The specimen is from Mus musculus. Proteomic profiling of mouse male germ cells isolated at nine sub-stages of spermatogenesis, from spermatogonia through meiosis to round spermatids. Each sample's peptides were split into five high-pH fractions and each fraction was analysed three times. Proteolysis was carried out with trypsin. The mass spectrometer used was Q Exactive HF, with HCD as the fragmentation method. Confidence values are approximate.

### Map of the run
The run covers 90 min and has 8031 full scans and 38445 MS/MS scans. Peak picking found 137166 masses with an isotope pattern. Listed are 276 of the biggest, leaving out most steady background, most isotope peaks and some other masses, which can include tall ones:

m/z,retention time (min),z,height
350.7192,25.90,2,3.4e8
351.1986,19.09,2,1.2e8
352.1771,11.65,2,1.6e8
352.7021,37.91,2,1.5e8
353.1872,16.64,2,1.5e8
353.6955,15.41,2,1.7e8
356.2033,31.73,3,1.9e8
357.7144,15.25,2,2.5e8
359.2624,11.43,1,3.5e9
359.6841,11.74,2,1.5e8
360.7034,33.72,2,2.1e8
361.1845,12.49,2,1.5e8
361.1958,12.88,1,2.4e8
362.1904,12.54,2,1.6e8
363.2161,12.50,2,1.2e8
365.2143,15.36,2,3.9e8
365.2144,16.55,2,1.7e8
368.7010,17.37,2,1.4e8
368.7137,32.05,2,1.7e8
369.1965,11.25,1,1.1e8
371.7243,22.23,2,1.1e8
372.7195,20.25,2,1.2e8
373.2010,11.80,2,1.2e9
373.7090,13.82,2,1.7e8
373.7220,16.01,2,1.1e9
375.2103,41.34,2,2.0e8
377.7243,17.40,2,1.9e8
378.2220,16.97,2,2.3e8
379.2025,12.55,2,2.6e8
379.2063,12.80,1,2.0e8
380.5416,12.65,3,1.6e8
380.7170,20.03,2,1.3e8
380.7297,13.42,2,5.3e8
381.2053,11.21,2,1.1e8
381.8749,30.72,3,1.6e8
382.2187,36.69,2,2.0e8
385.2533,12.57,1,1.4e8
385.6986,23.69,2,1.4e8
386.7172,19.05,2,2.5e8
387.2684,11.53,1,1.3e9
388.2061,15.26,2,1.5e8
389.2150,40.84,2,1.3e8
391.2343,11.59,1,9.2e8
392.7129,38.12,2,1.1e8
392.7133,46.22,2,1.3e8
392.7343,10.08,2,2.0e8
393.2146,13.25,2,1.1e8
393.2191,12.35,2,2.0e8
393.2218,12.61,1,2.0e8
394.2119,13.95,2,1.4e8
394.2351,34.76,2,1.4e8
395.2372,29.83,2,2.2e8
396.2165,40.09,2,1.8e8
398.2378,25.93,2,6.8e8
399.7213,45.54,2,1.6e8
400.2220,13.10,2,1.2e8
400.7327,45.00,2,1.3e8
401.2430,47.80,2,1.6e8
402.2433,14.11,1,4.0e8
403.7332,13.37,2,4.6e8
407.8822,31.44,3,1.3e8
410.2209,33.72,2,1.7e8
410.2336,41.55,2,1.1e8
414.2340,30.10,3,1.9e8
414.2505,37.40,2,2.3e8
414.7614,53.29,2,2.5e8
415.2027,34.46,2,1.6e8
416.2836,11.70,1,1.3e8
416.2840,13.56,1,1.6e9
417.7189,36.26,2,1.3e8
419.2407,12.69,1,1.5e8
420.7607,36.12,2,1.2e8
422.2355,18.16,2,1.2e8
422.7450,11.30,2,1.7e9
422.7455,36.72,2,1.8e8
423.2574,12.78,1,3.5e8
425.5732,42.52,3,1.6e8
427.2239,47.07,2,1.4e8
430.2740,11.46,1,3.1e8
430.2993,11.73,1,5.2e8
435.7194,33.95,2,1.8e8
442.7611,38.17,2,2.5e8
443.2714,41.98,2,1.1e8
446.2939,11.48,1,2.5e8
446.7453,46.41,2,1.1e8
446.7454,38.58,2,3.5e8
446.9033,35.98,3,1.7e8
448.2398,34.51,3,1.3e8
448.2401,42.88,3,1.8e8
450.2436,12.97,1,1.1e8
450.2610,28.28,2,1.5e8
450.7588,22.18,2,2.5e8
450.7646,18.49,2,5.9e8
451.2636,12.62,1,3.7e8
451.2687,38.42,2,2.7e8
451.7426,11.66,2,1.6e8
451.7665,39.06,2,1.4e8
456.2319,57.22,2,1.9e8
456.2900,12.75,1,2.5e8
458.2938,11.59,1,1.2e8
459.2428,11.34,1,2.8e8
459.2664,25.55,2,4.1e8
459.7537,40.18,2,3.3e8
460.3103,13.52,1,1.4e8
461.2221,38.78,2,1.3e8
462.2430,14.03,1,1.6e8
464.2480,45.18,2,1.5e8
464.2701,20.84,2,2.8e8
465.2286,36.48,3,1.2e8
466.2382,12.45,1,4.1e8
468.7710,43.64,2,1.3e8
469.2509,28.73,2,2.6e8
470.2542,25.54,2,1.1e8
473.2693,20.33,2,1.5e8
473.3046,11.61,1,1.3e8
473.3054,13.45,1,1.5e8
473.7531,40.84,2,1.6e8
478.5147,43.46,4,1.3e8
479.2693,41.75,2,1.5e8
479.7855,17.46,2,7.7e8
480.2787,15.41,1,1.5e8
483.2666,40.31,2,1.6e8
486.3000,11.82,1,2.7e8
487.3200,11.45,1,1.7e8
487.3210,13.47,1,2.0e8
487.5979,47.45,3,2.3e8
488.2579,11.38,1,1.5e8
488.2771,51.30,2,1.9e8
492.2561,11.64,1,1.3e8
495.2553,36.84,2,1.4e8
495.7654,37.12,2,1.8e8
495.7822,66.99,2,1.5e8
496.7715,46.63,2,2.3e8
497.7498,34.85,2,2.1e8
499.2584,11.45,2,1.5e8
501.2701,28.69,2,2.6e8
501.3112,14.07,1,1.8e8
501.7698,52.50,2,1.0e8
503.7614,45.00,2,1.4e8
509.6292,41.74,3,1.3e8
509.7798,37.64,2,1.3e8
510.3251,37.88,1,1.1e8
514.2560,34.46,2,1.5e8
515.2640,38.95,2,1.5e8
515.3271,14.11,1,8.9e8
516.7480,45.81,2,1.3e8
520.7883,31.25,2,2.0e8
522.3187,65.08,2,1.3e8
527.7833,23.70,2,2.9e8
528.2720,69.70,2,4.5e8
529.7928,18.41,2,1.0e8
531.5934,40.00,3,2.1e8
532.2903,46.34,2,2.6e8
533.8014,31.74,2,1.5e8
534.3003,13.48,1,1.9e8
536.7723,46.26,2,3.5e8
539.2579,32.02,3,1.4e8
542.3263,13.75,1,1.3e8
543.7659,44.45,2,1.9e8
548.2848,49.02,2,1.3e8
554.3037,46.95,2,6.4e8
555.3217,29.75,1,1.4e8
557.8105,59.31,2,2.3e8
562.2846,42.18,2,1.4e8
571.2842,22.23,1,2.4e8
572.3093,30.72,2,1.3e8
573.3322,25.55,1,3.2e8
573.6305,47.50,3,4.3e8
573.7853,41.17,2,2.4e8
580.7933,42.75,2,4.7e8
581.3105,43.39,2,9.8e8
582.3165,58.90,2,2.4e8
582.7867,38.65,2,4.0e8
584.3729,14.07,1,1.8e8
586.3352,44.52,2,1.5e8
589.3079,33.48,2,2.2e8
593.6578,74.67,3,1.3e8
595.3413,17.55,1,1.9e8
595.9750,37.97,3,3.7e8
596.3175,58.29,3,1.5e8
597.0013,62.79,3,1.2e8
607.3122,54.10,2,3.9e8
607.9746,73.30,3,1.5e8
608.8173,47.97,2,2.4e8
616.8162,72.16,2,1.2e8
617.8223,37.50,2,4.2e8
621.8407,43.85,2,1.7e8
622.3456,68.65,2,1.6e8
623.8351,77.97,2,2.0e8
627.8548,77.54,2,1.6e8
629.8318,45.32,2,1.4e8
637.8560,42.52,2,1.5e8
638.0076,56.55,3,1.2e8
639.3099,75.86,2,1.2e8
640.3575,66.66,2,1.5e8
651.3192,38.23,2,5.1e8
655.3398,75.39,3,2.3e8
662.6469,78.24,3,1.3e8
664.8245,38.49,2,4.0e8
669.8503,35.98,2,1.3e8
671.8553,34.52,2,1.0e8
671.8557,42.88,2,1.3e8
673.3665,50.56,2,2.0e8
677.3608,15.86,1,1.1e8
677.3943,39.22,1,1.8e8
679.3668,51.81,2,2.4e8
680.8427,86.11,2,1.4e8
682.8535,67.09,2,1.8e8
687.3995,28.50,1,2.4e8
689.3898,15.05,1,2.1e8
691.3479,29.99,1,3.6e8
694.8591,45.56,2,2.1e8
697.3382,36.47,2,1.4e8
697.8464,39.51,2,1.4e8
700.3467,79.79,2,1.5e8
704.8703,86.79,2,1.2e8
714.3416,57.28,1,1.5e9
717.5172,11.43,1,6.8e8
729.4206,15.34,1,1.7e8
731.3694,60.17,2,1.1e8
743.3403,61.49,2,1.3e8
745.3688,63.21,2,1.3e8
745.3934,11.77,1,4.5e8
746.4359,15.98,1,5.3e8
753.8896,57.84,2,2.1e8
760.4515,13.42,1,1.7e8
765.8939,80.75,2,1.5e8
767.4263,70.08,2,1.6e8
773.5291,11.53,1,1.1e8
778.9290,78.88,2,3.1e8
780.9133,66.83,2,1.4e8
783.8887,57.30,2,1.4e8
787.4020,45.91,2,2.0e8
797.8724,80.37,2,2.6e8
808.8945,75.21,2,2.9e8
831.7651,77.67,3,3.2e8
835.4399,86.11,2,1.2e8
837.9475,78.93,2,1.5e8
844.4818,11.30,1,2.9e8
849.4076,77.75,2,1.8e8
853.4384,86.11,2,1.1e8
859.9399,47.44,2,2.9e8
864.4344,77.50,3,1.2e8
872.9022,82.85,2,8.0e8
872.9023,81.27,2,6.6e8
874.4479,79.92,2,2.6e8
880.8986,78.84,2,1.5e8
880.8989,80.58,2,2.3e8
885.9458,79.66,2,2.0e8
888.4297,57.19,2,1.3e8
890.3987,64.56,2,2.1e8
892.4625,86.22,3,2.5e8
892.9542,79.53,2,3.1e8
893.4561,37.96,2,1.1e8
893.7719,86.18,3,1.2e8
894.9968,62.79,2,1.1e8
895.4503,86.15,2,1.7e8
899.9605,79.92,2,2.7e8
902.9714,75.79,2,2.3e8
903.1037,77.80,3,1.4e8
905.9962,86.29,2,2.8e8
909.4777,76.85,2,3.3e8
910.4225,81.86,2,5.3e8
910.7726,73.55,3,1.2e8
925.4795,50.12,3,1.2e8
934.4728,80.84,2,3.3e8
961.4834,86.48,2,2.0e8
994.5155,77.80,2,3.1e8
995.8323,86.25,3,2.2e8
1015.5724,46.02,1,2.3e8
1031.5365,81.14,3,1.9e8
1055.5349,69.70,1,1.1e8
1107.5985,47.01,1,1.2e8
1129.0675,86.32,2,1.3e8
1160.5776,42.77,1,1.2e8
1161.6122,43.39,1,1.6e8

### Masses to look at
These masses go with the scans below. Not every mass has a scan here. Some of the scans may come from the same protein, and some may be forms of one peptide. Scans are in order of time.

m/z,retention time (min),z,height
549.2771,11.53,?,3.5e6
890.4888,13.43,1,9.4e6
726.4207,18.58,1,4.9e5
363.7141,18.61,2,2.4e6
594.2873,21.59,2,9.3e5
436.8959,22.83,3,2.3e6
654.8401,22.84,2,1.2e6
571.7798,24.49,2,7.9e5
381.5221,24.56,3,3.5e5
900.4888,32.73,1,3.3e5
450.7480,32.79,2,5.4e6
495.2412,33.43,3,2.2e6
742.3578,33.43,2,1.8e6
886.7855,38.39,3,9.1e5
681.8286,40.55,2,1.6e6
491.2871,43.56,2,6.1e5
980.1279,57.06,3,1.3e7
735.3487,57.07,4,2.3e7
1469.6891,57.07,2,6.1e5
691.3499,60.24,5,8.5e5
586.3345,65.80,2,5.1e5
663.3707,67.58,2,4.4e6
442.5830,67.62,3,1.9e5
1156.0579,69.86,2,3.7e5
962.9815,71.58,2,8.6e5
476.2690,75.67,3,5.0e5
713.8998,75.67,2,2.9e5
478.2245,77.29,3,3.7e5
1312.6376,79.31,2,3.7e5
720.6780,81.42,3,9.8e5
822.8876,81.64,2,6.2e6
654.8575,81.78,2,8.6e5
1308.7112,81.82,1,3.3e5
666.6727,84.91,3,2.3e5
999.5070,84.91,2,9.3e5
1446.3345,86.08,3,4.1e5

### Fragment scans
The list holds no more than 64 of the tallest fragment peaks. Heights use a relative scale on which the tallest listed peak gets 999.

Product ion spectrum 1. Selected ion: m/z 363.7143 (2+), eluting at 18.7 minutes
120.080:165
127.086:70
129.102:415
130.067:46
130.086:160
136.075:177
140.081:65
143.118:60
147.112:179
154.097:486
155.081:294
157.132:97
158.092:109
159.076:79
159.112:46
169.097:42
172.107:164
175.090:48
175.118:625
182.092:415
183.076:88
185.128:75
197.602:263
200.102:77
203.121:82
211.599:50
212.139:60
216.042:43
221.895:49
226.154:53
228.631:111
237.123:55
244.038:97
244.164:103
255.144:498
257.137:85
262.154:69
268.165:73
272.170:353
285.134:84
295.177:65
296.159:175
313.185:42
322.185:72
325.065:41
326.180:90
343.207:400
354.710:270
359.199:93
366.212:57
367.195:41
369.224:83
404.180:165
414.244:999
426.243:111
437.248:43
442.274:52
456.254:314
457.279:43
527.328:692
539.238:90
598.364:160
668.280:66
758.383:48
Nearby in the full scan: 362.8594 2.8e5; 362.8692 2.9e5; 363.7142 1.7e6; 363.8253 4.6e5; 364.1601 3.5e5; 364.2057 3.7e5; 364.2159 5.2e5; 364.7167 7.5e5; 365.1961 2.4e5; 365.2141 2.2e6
Annotation: 414.244 y4 | 527.328 y5 | 175.118 y1 | 255.144 y2-NH3 | 182.092 b2-H2O | 343.207 y3 | 272.170 y2 | 354.710 precursor-H2O^2 | 296.159 b3-NH3 | 172.107 a2 | 598.364 y6 | 158.092 y1-NH3 | 157.132 int AL-CO | 326.180 y3-NH3 | 183.076 b2-NH3 | 200.102 b2 | 185.128 int AL | 295.177 b3-H2O | 366.212 b4-H2O | 437.248 b5-H2O | 313.185 b3 | 169.097 int AP | 367.195 b4-NH3
Likeliest peptide: QALAAPR
Chance of being right: 0.99
Source protein: Vacuolar protein sorting-associated protein 51 homolog (Vps51, Q3UVL4)

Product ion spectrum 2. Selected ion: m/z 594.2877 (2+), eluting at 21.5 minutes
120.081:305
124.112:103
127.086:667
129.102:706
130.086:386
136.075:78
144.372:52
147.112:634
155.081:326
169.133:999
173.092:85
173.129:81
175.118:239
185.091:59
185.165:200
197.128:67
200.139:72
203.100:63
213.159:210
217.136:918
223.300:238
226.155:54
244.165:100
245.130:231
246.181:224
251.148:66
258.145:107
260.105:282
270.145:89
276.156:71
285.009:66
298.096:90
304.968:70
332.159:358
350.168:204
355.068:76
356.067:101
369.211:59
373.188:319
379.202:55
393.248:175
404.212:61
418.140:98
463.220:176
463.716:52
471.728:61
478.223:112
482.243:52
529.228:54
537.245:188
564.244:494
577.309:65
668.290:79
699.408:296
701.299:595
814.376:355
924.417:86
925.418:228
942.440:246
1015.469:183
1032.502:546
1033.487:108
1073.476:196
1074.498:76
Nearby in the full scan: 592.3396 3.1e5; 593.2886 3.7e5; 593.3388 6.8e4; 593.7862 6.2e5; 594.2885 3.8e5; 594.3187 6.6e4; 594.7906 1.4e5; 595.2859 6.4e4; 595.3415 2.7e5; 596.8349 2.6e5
Annotation: 217.136 a2 | 129.102 y1-H2O | 147.112 y1 | 701.299 y5 | 564.244 y4 | 130.086 y1-NH3 | 814.376 y6 | 373.188 b3 | 942.440 y7 | 245.130 b2 | 925.418 y7-NH3 | 1073.476 y8 | 537.245 y8^2 | 463.220 y7-NH3^2 | 258.145 y2-H2O | 418.140 int C[Carbamidomethyl]QE | 924.417 y7-H2O | 276.156 y2 | 471.728 y7^2 | 404.212 y3
Likeliest peptide: IMQLHC[Carbamidomethyl]QEK via the M+1 peak
Chance of being right: 0.99
Source protein: Synaptonemal complex central element protein 1 (Syce1, Q9D495)

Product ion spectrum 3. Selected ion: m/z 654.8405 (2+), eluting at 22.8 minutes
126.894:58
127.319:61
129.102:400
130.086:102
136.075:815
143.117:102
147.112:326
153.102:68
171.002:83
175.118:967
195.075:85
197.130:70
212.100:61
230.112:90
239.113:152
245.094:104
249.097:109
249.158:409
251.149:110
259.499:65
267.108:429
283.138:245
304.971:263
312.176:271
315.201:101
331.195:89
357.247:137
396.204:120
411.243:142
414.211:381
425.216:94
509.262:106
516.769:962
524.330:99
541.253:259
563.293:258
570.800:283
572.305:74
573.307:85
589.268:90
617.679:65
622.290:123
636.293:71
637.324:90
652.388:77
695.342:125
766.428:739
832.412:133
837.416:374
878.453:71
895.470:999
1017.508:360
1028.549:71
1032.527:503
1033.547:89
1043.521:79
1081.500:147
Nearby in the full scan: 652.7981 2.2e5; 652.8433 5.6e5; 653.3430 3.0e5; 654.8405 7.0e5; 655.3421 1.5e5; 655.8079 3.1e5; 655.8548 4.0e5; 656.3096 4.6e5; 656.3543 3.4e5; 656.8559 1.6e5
Annotation: 895.470 y7 | 175.118 y1 | 516.769 y8^2 | 136.075 imm(Y) | 766.428 y6 | 1032.527 y8 | 267.108 int HE | 249.158 a2 | 414.211 b3 | 312.176 y2 | 239.113 int HE-CO | 411.243 y3 | 396.204 b3-H2O | 251.149 int LH | 249.097 int HE-H2O | 524.330 y4 | 573.307 y9^2 | 652.388 y5 | 878.453 y7-NH3
Likeliest peptide: YLHENQIVHR
Chance of being right: 0.99
Source protein: Mitogen-activated protein kinase kinase kinase 15 (Map3k15, A2AQW0)
Another precursor seems to contribute: TQPM[Oxidation]AAQAASYR, 2+, precursor 655.81. Ions: 230.112 b2 | 425.216 y3 | 695.342 y6 | 837.416 y8 | 1081.500 y10

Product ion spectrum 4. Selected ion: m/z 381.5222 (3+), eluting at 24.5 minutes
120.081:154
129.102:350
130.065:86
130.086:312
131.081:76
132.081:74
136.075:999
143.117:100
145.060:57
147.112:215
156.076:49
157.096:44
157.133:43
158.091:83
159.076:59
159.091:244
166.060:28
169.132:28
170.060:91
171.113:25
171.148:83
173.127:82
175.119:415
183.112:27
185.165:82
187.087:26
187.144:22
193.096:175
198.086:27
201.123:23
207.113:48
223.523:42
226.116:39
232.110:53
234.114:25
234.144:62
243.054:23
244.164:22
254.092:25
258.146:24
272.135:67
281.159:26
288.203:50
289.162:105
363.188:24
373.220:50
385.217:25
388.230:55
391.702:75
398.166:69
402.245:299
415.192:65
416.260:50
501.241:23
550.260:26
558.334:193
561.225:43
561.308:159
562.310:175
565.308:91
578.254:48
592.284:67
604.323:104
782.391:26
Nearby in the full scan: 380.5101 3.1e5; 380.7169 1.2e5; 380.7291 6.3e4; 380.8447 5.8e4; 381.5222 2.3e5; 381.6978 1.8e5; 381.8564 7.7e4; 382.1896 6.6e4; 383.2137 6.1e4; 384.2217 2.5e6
Annotation: 136.075 imm(Y) | 175.119 y1 | 402.245 y3 | 289.162 y2 | 565.308 y4 | 158.091 y1-NH3 | 398.166 b4-NH3 | 272.135 y2-NH3 | 415.192 b4 | 578.254 b5 | 561.225 b5-NH3 | 550.260 a5 | 385.217 y3-NH3
Likeliest peptide: KGDNYYLNR
Chance of being right: 0.99
Source protein: Phenylalanine--tRNA ligase, mitochondrial (Fars2, Q99M01)

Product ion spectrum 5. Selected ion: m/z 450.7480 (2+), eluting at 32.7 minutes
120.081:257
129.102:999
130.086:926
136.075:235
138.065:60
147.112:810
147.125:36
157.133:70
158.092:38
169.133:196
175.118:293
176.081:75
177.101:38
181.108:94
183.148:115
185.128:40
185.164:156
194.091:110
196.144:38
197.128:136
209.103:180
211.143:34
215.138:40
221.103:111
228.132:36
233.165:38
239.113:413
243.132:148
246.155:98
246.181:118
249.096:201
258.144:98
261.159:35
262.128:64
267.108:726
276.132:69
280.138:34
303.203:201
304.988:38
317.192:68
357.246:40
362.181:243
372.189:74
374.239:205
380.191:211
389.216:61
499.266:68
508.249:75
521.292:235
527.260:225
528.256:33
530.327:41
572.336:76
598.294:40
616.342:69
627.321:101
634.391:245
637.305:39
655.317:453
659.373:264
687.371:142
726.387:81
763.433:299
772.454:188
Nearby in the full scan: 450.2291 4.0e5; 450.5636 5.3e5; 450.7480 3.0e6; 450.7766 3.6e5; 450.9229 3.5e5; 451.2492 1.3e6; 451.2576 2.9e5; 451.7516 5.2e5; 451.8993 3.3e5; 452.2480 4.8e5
Annotation: 129.102 y1-H2O | 130.086 y1-NH3 | 147.112 y1 | 267.108 b2 | 655.317 b6 | 239.113 a2 | 763.433 y7 | 120.081 imm(F) | 634.391 y6 | 362.181 b3-H2O | 527.260 b4 | 380.191 b3 | 374.239 y4 | 303.203 y3 | 249.096 b2-H2O | 243.132 int EL | 246.181 y2 | 627.321 a6 | 276.132 int FAG | 499.266 a4 | 389.216 int LFAG | 598.294 b5 | 215.138 int EL-CO | 637.305 b6-H2O | 228.132 int AGV | 261.159 y5^2
Likeliest peptide: HELFAGVK
Chance of being right: 0.99
Source protein: Phenylalanine--tRNA ligase, mitochondrial (Fars2, Q99M01)

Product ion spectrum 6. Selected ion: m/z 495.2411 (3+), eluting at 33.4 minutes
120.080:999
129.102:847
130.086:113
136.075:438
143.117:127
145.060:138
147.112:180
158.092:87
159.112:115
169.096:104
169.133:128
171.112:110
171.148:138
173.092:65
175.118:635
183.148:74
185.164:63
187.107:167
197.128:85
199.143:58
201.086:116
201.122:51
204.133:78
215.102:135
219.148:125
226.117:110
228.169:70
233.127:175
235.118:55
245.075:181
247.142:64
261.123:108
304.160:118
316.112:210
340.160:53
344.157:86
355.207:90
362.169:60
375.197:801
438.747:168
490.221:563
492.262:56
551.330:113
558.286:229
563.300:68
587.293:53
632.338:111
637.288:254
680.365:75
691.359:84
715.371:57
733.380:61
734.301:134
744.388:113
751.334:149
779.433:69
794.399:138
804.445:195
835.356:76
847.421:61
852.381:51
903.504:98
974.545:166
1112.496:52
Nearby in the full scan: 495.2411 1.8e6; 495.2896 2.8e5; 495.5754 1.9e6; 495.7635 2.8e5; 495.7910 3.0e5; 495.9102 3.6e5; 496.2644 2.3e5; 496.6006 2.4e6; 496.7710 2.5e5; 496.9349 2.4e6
Annotation: 120.080 imm(F) | 375.197 y3 | 175.118 y1 | 490.221 y4 | 136.075 imm(Y) | 637.288 y5 | 316.112 int DAE | 233.127 int PY-CO | 187.107 int SV | 751.334 y6 | 145.060 b2 | 734.301 y6-NH3 | 304.160 y2 | 201.086 int AE | 159.112 int SV-CO | 632.338 b6 | 226.117 b3-H2O | 261.123 int PY | 169.096 int SV-H2O | 158.092 y1-NH3 | 344.157 int PYT-H2O | 835.356 y7-NH3 | 228.169 int VK | 173.092 int AE-CO | 847.421 b8 | 733.380 b7 | 362.169 int PYT | 715.371 b7-H2O | 1112.496 y9 | 852.381 y7
Likeliest peptide: GSVKPYTNFDAER
Chance of being right: 0.99
Source protein: Annexin A2 (Anxa2, P07356)

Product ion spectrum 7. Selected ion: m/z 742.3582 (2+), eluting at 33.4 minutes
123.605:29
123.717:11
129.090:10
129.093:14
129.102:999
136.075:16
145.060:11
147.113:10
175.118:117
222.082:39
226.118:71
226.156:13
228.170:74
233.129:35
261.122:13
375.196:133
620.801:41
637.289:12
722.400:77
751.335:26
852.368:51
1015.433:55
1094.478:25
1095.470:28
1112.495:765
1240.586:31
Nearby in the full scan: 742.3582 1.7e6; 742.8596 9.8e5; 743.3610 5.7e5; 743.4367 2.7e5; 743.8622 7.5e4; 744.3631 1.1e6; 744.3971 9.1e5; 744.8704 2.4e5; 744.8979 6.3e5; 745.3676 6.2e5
The same neutral mass as scan 6, at another charge and at about the same time. Shared peaks include scan 6's b2, y1, y3, y5, y6, y7 and y9.
Annotation: 1112.495 y9 | 375.196 y3 | 175.118 y1 | 228.170 int VK | 226.118 b3-H2O | 1015.433 y8 | 852.368 y7 | 620.801 y10^2 | 233.129 int PY-CO | 1240.586 y10 | 1095.470 y9-NH3 | 751.335 y6 | 1094.478 y9-H2O | 136.075 imm(Y) | 226.156 int KP | 261.122 int PY | 637.289 y5 | 145.060 b2
Likeliest peptide: GSVKPYTNFDAER
Chance of being right: 0.99
Source protein: Annexin A2 (Anxa2, P07356)

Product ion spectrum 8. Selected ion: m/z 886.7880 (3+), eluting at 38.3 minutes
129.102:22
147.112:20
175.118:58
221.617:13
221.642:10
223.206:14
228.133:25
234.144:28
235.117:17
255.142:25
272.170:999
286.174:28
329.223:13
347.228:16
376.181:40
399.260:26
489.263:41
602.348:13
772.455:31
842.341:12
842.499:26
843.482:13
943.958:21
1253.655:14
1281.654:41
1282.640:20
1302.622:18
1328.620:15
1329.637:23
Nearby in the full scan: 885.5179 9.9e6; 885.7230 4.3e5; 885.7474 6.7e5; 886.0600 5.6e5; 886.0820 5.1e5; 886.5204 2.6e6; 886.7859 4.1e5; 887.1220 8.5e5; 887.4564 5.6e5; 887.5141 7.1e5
Annotation: 1281.654 b13 | 772.455 y7 | 234.144 y2 | 286.174 y5-NH3^2 | 129.102 y1-H2O | 943.958 b18^2 | 147.112 y1 | 347.228 y3 | 1253.655 a13
Likeliest peptide: GTRPGSVAIQEGQPHQQDPSLQLSK
Chance of being right: 0.60
Source protein: Mitogen-activated protein kinase kinase kinase 15 (Map3k15, A2AQW0), if the peptide is right

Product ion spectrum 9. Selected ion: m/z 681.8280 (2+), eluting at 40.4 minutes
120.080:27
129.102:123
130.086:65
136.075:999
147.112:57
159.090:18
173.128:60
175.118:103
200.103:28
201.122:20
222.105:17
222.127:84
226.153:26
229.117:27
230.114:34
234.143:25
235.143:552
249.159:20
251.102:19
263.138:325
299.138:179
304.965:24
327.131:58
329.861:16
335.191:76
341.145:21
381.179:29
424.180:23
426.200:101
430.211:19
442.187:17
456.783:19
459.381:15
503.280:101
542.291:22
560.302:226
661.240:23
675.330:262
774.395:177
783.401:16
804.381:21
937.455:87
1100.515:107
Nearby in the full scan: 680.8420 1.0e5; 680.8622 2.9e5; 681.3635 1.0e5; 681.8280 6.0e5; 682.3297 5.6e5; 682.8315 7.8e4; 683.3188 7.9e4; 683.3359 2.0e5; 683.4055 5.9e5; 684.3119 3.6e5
Annotation: 136.075 imm(Y) | 235.143 a2 | 263.138 b2 | 675.330 y7 | 560.302 y6 | 299.138 int YY-CO | 774.395 y8 | 129.102 y1-H2O | 1100.515 y10 | 426.200 b3 | 503.280 y5 | 937.455 y9 | 335.191 y3 | 130.086 y1-NH3 | 327.131 int YY | 147.112 y1 | 234.143 y2 | 542.291 y6-H2O | 341.145 int N[Deamidated]GPA
Likeliest peptide: YVYYVN[Deamidated]GPATSK
Chance of being right: 0.99
Source protein: Dihydroxyacetone phosphate acyltransferase (Gnpat, P98192)

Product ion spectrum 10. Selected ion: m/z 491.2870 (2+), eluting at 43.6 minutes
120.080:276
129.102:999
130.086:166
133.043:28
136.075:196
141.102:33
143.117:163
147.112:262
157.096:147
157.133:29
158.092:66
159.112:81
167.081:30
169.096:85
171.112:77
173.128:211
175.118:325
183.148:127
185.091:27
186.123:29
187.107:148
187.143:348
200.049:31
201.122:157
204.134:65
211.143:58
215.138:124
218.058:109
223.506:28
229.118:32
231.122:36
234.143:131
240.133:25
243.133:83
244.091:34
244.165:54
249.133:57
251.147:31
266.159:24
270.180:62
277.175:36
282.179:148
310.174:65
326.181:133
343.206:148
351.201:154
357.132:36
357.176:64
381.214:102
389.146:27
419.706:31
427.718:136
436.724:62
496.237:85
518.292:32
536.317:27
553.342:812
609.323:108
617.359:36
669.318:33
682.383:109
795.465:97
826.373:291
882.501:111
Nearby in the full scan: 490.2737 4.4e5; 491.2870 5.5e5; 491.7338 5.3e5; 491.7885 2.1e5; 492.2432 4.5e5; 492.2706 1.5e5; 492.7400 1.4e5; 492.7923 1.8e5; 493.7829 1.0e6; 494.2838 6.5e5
Annotation: 553.342 y5 | 175.118 y1 | 187.107 b2 | 282.179 b3-H2O | 343.206 y3 | 326.181 y3-NH3 | 882.501 y8 | 682.383 y6 | 795.465 y7 | 169.096 b2-H2O | 159.112 a2 | 158.092 y1-NH3 | 277.175 y5^2 | 536.317 y5-NH3
Likeliest peptide: VSLEPLPAR
Chance of being right: 0.99
Source protein: Ubinuclein-2 (Ubn2, Q80WC1)

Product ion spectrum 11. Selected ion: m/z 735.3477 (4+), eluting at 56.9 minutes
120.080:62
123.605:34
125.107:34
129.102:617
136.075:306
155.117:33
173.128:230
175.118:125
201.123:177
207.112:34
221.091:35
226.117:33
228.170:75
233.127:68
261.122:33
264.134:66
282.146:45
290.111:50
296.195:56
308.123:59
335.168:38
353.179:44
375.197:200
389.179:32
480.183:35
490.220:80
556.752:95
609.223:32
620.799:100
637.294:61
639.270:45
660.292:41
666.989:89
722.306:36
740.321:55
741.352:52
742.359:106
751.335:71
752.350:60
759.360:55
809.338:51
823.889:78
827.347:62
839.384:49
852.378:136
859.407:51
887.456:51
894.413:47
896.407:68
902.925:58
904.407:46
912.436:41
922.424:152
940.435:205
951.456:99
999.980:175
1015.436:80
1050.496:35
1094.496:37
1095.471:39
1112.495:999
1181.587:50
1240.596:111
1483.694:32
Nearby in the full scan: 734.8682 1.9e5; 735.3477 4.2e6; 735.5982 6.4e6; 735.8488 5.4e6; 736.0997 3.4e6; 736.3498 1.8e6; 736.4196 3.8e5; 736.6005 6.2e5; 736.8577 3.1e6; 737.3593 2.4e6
Relative to scan 7, this peptide measures about 1454.66 Da heavier. Recurring here: that scan's y3, y5, y6, y7, y8, y9, y10 and y10^2.
Annotation: 1112.495 y9 | 136.075 imm(Y) | 173.128 a2 | 940.435 b9 | 375.197 y3 | 201.123 b2 | 999.980 y18^2 | 922.424 b9-H2O | 852.378 y7 | 175.118 y1 | 1240.596 y10 | 742.359 y13^2 | 620.799 y10^2 | 951.456 y17^2 | 556.752 y9^2 | 666.989 y18^3 | 1015.436 y8 | 490.220 y4 | 823.889 y14^2 | 228.170 int VK | 751.335 y6 | 233.127 int PY-CO | 264.134 int PPS-H2O | 120.080 imm(F) | 637.294 y5 | 752.350 b7 | 308.123 int YGS | 902.925 y16^2 | 296.195 b3-H2O | 859.407 y15^2 | 290.111 int YGS-H2O | 839.384 b8 | 894.413 y16-NH3^2 | 282.146 int PPS | 353.179 int PPSA | 912.436 a9 | 1095.471 y9-NH3 | 1094.496 y9-H2O | 1050.496 y19^2 | 221.091 int YG | 261.122 int PY | 1483.694 y13
Likeliest peptide: LSLEGDHSTPPSAYGSVKPYTNFDAER
Chance of being right: 0.99
Source protein: Annexin A2 (Anxa2, P07356)

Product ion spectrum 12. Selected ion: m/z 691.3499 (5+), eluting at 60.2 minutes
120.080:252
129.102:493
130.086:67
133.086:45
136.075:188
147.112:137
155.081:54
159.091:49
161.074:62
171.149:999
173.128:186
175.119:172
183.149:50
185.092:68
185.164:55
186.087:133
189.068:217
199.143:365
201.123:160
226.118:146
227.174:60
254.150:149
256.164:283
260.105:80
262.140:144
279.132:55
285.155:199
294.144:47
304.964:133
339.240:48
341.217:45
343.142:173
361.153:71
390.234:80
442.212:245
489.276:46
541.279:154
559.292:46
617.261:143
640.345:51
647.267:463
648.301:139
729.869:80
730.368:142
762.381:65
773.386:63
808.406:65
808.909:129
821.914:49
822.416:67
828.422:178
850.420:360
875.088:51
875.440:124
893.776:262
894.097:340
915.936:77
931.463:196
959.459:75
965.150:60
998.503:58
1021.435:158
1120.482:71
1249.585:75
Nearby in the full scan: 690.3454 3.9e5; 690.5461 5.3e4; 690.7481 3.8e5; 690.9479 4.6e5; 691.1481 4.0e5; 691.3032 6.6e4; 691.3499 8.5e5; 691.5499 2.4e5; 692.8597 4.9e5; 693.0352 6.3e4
Annotation: 171.149 a2 | 129.102 y1-H2O | 199.143 b2 | 850.420 y15^2 | 256.164 b3 | 893.776 y24^3 | 931.463 y25^3 | 1021.435 y8 | 541.279 b6-H2O | 262.140 y2 | 730.368 y12^2 13C | 147.112 y1 | 729.869 y12^2 | 260.105 int GMA | 390.234 y3 | 915.936 y16^2 | 959.459 y17^2 | 1120.482 y9 | 361.153 int GMAT | 822.416 y14^2 13C | 130.086 y1-NH3 | 773.386 y13^2 | 640.345 b7-H2O | 821.914 y14^2 | 339.240 int PIK | 559.292 b6
Likeliest peptide: VVGMATVLGPRPPQESMGPSPIKVEEDEEKDK via the M+3 peak
Chance of being right: 0.99
Source protein: Zinc finger and SCAN domain-containing protein 21 (Zscan21, Q07231)

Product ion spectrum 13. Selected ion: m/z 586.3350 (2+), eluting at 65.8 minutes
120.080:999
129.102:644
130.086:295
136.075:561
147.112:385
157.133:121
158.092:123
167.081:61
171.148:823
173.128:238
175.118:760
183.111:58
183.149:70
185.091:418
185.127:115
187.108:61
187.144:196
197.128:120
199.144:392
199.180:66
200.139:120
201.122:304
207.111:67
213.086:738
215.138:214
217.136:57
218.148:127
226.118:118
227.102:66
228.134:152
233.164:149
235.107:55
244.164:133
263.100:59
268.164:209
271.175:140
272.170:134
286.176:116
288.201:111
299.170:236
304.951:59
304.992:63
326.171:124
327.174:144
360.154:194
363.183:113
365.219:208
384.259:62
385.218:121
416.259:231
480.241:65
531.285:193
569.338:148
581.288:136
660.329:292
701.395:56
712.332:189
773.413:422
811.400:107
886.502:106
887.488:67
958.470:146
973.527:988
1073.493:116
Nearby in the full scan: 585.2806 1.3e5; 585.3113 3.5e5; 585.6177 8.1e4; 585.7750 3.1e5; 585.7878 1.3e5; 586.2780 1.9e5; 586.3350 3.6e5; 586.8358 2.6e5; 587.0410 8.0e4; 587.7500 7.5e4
Annotation: 973.527 y8 | 171.148 a2 | 175.118 y1 | 773.413 y6 | 199.144 b2 | 660.329 y5 | 416.259 y3 | 268.164 b3-H2O | 531.285 y4 | 158.092 y1-NH3 | 286.176 b3 | 886.502 y7
Likeliest peptide: VVSLIEDLQR
Chance of being right: 0.98
Source protein: a variant or close relative of Zinc finger and SCAN domain-containing protein 21 (Zscan21, Q07231)

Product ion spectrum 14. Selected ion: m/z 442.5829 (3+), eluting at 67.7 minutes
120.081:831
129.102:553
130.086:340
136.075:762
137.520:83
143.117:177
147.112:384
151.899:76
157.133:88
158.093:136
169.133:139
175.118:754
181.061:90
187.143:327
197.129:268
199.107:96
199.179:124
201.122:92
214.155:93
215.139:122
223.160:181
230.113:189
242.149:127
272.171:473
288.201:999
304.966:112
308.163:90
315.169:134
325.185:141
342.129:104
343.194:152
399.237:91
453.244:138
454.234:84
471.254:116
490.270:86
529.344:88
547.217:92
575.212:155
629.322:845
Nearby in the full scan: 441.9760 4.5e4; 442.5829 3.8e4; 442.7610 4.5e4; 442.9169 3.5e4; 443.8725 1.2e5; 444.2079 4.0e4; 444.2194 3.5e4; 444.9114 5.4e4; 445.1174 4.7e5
Annotation: 288.201 y2 | 629.322 y5 | 175.118 y1 | 343.194 b3 | 325.185 b3-H2O | 453.244 b4-H2O | 158.093 y1-NH3 | 242.149 b2 | 471.254 b4 | 342.129 int PED | 214.155 a2
Likeliest peptide: QITQLLPEDLR
Chance of being right: 0.99
Source protein: 5'-deoxynucleotidase HDDC2 (Hddc2, Q3SXD3)

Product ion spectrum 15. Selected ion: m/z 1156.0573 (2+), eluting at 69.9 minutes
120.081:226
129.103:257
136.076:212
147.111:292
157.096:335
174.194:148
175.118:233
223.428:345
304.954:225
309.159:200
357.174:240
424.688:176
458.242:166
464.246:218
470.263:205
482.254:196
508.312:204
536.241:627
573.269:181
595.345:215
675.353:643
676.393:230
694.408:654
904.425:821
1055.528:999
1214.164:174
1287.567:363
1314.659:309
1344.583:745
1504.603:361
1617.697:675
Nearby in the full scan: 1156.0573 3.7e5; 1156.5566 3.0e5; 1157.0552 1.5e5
Annotation: 904.425 y9 | 1344.583 y14 | 1617.697 y16 | 694.408 b7 | 675.353 y6 | 1287.567 y13 | 1504.603 y15 | 157.096 a2 | 175.118 y1 | 676.393 b7-H2O | 464.246 b5-H2O | 595.345 b6 | 508.312 int PPTVL | 482.254 b5
Likeliest peptide: SPPTVLVIC[Carbamidomethyl]GPGNN[Deamidated]GGDGLVC[Carbamidomethyl]AR
Chance of being right: 0.85
Source protein: NAD(P)H-hydrate epimerase (Naxe, Q8K4Z3)

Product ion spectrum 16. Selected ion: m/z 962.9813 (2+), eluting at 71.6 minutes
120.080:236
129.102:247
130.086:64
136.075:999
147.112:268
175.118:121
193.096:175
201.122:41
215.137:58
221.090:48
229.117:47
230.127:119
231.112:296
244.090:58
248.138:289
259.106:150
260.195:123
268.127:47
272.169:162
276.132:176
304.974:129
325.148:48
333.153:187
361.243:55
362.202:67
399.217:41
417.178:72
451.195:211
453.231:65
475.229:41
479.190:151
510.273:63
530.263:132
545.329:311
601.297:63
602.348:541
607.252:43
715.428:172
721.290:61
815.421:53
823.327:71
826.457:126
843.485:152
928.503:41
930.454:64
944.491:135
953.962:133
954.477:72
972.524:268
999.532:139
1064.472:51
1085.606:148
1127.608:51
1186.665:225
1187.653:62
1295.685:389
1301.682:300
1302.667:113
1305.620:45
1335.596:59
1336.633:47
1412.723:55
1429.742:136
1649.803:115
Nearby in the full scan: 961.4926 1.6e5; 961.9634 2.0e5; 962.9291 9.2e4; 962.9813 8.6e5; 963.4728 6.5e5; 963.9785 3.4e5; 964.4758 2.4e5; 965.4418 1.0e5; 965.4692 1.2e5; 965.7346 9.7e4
Annotation: 136.075 imm(Y) | 602.348 y6 | 545.329 y5 | 1301.682 y12 | 248.138 a2 | 147.112 y1 | 972.524 y9 | 129.102 y1-H2O | 120.080 imm(F) | 1186.665 y11 | 333.153 b3 | 276.132 b2 | 193.096 int GY-CO | 715.428 y7 | 843.485 y8 | 479.190 b4-NH3 | 259.106 b2-NH3 | 1085.606 y10 | 1429.742 y13 | 953.962 precursor-H2O^2 | 826.457 y8-NH3 | 260.195 y2 | 1649.803 y15 | 954.477 precursor-NH3^2 | 823.327 b7-NH3 | 130.086 y1-NH3 | 721.290 b6-H2O | 244.090 int QD | 215.137 int TL | 361.243 y3 | 1412.723 y13-NH3 | 1064.472 b9-H2O | 221.090 int GY | 1305.620 b11-H2O | 607.252 b5-NH3
Likeliest peptide: QFGYQDTLEQLGPSTIK
Chance of being right: 0.99
Source protein: Zinc finger and SCAN domain-containing protein 21 (Zscan21, Q07231)

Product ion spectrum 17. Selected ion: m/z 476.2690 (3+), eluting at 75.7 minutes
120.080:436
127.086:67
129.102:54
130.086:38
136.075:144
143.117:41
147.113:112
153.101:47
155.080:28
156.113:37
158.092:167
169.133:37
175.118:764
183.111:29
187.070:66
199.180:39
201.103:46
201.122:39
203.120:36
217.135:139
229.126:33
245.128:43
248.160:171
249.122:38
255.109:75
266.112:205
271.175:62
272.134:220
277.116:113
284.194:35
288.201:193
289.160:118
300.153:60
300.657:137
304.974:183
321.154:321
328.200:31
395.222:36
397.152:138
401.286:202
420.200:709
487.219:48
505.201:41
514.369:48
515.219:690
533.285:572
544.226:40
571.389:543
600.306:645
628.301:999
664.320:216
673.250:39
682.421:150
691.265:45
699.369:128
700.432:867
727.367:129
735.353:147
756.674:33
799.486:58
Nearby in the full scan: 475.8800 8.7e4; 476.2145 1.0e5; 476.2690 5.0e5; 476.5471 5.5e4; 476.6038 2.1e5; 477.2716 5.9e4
Annotation: 628.301 b5 | 700.432 y6 | 175.118 y1 | 420.200 b7-NH3^2 | 515.219 b4 | 600.306 a5 | 571.389 y5 | 272.134 b2 | 401.286 y3 | 288.201 y2 | 158.092 y1-NH3 | 682.421 y6-H2O | 727.367 b6 | 255.109 b2-NH3 | 187.070 int EG | 271.175 y2-NH3 | 300.153 int EGL | 514.369 y4 | 284.194 int GLL
Likeliest peptide: DRENLVEGLLLR
Chance of being right: 0.99
Source protein: TBC1 domain family member 8 (Tbc1d8, Q9Z1A9)

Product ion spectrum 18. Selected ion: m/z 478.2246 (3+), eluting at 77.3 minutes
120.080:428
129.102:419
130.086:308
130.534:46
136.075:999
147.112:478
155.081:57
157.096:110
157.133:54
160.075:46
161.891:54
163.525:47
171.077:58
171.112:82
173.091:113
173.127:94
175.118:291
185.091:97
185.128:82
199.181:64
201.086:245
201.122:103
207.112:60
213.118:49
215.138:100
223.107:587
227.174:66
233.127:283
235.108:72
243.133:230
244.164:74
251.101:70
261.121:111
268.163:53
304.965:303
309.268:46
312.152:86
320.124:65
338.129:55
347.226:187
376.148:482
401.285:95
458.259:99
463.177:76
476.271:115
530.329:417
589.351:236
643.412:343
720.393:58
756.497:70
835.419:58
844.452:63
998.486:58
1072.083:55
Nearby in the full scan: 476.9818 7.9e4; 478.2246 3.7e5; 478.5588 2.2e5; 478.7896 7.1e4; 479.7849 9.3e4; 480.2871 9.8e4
Annotation: 136.075 imm(Y) | 223.107 a2 | 376.148 int PYD | 147.112 y1 | 129.102 y1-H2O | 130.086 y1-NH3 | 589.351 y5 | 347.226 y3 | 476.271 y4 | 458.259 y4-H2O | 463.177 int SPYD | 251.101 b2 | 320.124 b3-H2O | 998.486 y8 | 835.419 y7 | 720.393 y6 | 338.129 b3
Likeliest peptide: SYSPYDMLESIK
Chance of being right: 0.99
Source protein: Annexin A2 (Anxa2, P07356)
Another precursor seems to contribute: EALLELLR, 2+, precursor 478.79. Ions: 175.118 y1 | 201.086 b2 | 401.285 y3 | 530.329 y4 | 643.412 y5 | 756.497 y6

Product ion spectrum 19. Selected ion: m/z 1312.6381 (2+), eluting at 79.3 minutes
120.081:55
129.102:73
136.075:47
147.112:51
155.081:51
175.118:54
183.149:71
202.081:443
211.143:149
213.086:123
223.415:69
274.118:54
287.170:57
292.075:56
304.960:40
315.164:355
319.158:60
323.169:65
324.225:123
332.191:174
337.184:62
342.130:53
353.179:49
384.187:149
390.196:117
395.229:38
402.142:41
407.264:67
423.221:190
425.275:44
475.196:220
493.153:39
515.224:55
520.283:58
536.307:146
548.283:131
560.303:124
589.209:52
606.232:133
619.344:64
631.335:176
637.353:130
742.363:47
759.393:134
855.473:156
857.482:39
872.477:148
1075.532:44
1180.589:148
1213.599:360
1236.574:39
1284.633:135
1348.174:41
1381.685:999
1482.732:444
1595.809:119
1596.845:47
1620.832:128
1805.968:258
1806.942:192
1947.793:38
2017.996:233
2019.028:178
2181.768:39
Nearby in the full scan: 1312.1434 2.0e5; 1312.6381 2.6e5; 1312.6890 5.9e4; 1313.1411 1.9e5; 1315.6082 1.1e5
Annotation: 1381.685 y14 | 1482.732 y15 | 202.081 b2 | 1213.599 y12 | 315.164 b3 | 475.196 b4 | 423.221 int PDPL | 631.335 y7 | 211.143 int PL | 872.477 y9 | 536.307 int PDPLL | 1284.633 y13 | 759.393 y8 | 606.232 b5 | 637.353 int PDPLLT | 560.303 y6 | 324.225 int PLL | 213.086 int PD | 1595.809 y16 | 390.196 y4 | 129.102 y1-H2O | 183.149 int PL-CO | 319.158 y3 | 287.170 a3 | 292.075 int C[Carbamidomethyl]M | 274.118 int IC[Carbamidomethyl] | 589.209 b5-NH3 | 147.112 y1 | 742.363 y8-NH3 | 425.275 int PLLT
Likeliest peptide: SNIC[Carbamidomethyl]MPDPLLTPAPEDIQAGLAGDK via the M+1 peak
Chance of being right: 0.99
Source protein: Processing of 1, ribonuclease P/MRP family, (S. cerevisiae) (Pop1, Q8K205)

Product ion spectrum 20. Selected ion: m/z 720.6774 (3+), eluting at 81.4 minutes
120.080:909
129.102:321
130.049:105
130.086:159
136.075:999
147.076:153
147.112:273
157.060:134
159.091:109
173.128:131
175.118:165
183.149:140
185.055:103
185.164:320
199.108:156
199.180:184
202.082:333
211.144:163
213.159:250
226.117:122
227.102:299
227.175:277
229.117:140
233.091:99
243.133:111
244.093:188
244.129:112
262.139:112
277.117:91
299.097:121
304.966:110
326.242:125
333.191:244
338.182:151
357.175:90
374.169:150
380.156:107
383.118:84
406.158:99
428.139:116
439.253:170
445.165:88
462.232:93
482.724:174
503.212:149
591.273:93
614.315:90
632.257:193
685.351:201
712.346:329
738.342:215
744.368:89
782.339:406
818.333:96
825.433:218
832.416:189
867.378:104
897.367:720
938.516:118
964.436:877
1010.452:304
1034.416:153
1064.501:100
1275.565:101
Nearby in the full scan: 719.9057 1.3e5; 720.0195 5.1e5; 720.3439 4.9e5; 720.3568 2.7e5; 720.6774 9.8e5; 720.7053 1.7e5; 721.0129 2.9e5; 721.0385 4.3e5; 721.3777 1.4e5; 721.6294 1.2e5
Annotation: none made
Likeliest peptide: no reliable match

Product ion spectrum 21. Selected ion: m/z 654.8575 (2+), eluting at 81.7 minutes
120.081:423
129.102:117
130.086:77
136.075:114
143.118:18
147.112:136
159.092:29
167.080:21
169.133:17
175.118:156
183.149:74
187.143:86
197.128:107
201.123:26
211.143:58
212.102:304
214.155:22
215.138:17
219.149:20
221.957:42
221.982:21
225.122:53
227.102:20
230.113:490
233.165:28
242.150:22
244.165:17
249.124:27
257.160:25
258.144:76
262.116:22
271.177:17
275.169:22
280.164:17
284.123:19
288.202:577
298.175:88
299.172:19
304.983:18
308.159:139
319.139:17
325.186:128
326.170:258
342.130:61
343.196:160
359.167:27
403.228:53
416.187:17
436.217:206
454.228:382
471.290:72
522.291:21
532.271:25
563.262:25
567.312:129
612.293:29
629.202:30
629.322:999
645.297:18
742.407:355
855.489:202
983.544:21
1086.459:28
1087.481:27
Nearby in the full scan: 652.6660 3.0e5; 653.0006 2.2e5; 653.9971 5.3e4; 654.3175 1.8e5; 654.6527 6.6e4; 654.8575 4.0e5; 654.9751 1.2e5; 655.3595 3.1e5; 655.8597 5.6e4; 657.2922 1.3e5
Against scan 14, this peptide measures about 17.03 Da lighter. The peaks in common include scan 14's y1, y2 and y5. Moved by the same mass: that scan's b2 to 225.122, b3 to 326.170, b4 to 454.228.
Annotation: 629.322 y5 | 288.202 y2 | 230.113 int TQ | 454.228 b4 | 742.407 y6 | 212.102 int TQ-H2O | 326.170 b3 | 436.217 b4-H2O | 855.489 y7 | 343.196 int ITQ | 175.118 y1 | 308.159 b3-H2O | 567.312 b5 | 325.186 int ITQ-H2O | 197.128 a2 | 298.175 a3 | 187.143 int IT-CO | 183.149 int LP-CO | 342.130 int PED | 211.143 int LP | 225.122 b2 | 403.228 y3 | 612.293 y5-NH3 | 532.271 y4 | 242.150 int QL | 214.155 int QL-CO | 983.544 y8 | 227.102 int PE | 215.138 int IT | 271.177 y2-NH3
Likeliest peptide: [Gln->pyro-Glu]-QITQLLPEDLR
Chance of being right: 0.99
Source protein: 5'-deoxynucleotidase HDDC2 (Hddc2, Q3SXD3)

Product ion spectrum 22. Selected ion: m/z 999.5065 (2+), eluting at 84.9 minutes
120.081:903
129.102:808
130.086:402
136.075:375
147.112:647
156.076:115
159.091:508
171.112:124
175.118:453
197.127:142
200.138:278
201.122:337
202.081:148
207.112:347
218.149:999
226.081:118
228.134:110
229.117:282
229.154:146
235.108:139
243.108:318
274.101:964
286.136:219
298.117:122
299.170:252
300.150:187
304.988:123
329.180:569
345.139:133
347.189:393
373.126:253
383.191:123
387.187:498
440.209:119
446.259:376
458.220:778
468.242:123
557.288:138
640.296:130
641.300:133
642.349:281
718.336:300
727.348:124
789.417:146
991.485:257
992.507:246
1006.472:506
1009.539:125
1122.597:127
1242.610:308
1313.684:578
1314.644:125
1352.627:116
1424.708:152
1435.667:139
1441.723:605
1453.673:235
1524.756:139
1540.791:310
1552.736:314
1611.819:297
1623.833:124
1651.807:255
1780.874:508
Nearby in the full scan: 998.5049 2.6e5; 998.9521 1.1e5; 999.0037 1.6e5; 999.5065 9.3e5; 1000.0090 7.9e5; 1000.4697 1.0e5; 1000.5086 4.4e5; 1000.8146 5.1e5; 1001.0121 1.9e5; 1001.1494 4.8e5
Annotation: 218.149 y2 | 274.101 b3 | 120.081 imm(F) | 129.102 y1-H2O | 458.220 b5 | 147.112 y1 | 1441.723 y13 | 1313.684 y12 | 329.180 y3-H2O | 1780.874 b17 | 1006.472 b10 | 387.187 b4 | 130.086 y1-NH3 | 347.189 y3 | 446.259 y4 | 201.122 y2-NH3 | 1552.736 b15 | 1540.791 y14 | 1242.610 y11 | 1611.819 y15 | 229.117 int VE | 200.138 y2-H2O | 1651.807 b16 | 299.170 int AVQ | 1453.673 b14 | 1424.708 y13-NH3 | 1524.756 a15 | 1435.667 b14-H2O | 557.288 b6 | 171.112 int AV | 440.209 b5-H2O | 1352.627 b13 | 228.134 int VQ
Likeliest peptide: SGELAVQALDQFATVVEAK plus a sodium ion in place of a proton (+21.982 Da), site not determined
Chance of being right: 0.90
Source protein: Very long-chain specific acyl-CoA dehydrogenase, mitochondrial (Acadvl, P50544)

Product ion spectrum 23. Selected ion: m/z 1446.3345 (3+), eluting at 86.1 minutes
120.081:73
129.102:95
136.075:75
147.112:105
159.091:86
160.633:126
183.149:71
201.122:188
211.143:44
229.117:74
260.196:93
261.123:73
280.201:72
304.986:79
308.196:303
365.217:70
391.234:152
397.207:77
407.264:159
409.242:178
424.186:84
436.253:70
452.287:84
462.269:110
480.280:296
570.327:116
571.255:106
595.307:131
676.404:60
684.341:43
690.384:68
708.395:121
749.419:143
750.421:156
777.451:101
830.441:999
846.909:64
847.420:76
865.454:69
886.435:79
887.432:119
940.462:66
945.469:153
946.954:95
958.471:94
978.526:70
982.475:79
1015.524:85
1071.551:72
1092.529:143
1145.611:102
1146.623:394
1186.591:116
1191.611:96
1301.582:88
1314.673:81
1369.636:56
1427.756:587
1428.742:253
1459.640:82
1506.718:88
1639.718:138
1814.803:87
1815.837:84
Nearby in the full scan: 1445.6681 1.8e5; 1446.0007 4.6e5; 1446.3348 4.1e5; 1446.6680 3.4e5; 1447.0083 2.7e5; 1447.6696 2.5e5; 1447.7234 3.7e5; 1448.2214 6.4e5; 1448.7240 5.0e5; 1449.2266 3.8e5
Annotation: 830.441 y6 | 308.196 int IPP | 480.280 int PPLTA | 201.122 a2 | 409.242 int PPLT | 407.264 y3 | 945.469 y7 | 1092.529 y8 | 708.395 b7 | 570.327 y4 | 571.255 int PYYF | 147.112 y1 | 1191.611 y9 | 129.102 y1-H2O | 260.196 y2 | 1506.718 y11 | 159.091 imm(W) | 424.186 int PYY | 136.075 imm(Y) | 229.117 b2 | 120.081 imm(F) | 690.384 b7-H2O | 1369.636 y36^3 | 684.341 int PYYFI
Likeliest peptide: DIPPLTAPVTPESGYSSAHAEATYEEDWEVFDPYYFIK via the M+2 peak
Chance of being right: 0.90
Source protein: CTD small phosphatase-like protein 2 (Ctdspl2, Q8BG15)

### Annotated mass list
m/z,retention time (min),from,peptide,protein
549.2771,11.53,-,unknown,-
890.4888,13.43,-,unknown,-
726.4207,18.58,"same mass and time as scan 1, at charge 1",QALAAPR,Vps51
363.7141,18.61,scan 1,QALAAPR,Vps51
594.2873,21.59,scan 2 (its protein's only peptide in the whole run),IMQLHC[Carbamidomethyl]QEK via the M+1 peak,Syce1 (rests on one peptide)
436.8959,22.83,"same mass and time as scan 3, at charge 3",YLHENQIVHR,Map3k15
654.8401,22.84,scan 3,YLHENQIVHR,Map3k15
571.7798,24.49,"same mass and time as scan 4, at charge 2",KGDNYYLNR,Fars2
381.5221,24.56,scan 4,KGDNYYLNR,Fars2
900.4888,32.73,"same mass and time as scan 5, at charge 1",HELFAGVK,Fars2
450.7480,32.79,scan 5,HELFAGVK,Fars2
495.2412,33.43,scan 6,GSVKPYTNFDAER,Anxa2
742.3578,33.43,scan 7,GSVKPYTNFDAER,Anxa2
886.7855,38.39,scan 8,GTRPGSVAIQEGQPHQQDPSLQLSK (uncertain),"Map3k15, if the peptide is right"
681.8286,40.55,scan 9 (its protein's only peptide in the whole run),YVYYVN[Deamidated]GPATSK,Gnpat (rests on one peptide)
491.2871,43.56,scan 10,VSLEPLPAR,Ubn2
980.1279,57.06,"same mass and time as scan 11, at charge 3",LSLEGDHSTPPSAYGSVKPYTNFDAER,Anxa2
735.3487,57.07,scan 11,LSLEGDHSTPPSAYGSVKPYTNFDAER,Anxa2
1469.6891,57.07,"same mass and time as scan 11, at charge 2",LSLEGDHSTPPSAYGSVKPYTNFDAER,Anxa2
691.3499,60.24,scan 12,VVGMATVLGPRPPQESMGPSPIKVEEDEEKDK via the M+3 peak,Zscan21
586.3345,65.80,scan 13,VVSLIEDLQR,a variant or close relative of Zscan21
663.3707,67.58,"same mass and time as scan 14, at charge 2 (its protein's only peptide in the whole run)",QITQLLPEDLR,Hddc2 (rests on one peptide)
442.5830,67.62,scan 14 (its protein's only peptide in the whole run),QITQLLPEDLR,Hddc2 (rests on one peptide)
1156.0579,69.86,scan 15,SPPTVLVIC[Carbamidomethyl]GPGNN[Deamidated]GGDGLVC[Carbamidomethyl]AR,Naxe
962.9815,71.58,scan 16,QFGYQDTLEQLGPSTIK,Zscan21
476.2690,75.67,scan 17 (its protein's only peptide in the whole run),DRENLVEGLLLR,Tbc1d8 (rests on one peptide)
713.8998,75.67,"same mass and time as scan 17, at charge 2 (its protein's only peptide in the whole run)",DRENLVEGLLLR,Tbc1d8 (rests on one peptide)
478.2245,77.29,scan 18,SYSPYDMLESIK,Anxa2
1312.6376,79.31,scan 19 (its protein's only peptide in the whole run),SNIC[Carbamidomethyl]MPDPLLTPAPEDIQAGLAGDK via the M+1 peak,Pop1 (rests on one peptide)
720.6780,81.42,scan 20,unknown,-
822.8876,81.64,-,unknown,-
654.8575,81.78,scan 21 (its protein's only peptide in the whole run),[Gln->pyro-Glu]-QITQLLPEDLR,Hddc2 (rests on one peptide)
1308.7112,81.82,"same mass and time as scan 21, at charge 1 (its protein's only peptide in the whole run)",[Gln->pyro-Glu]-QITQLLPEDLR,Hddc2 (rests on one peptide)
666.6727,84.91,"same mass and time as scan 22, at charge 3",SGELAVQALDQFATVVEAK with a sodium ion in place of a proton (+21.982 Da) (unlocalised),Acadvl
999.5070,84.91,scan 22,"SGELAVQALDQFATVVEAK, carrying a sodium ion in place of a proton (+21.982 Da) at an undetermined site",Acadvl
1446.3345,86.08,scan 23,DIPPLTAPVTPESGYSSAHAEATYEEDWEVFDPYYFIK via the M+2 peak,Ctdspl2

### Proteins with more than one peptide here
- Scans 4 and 5: 2 peptides of Phenylalanine--tRNA ligase, mitochondrial (Fars2, Q99M01). These scans cover residues 140-148 and 203-210 of its 451 residues.
- Scans 6, 7, 11 and 18: 3 peptides of Annexin A2 (Anxa2, P07356). These scans cover residues 11-37 and 234-245 of its 339 residues.
- Scans 12, 13 and 16: 3 peptides of Zinc finger and SCAN domain-containing protein 21 (Zscan21, Q07231) or of its close relatives.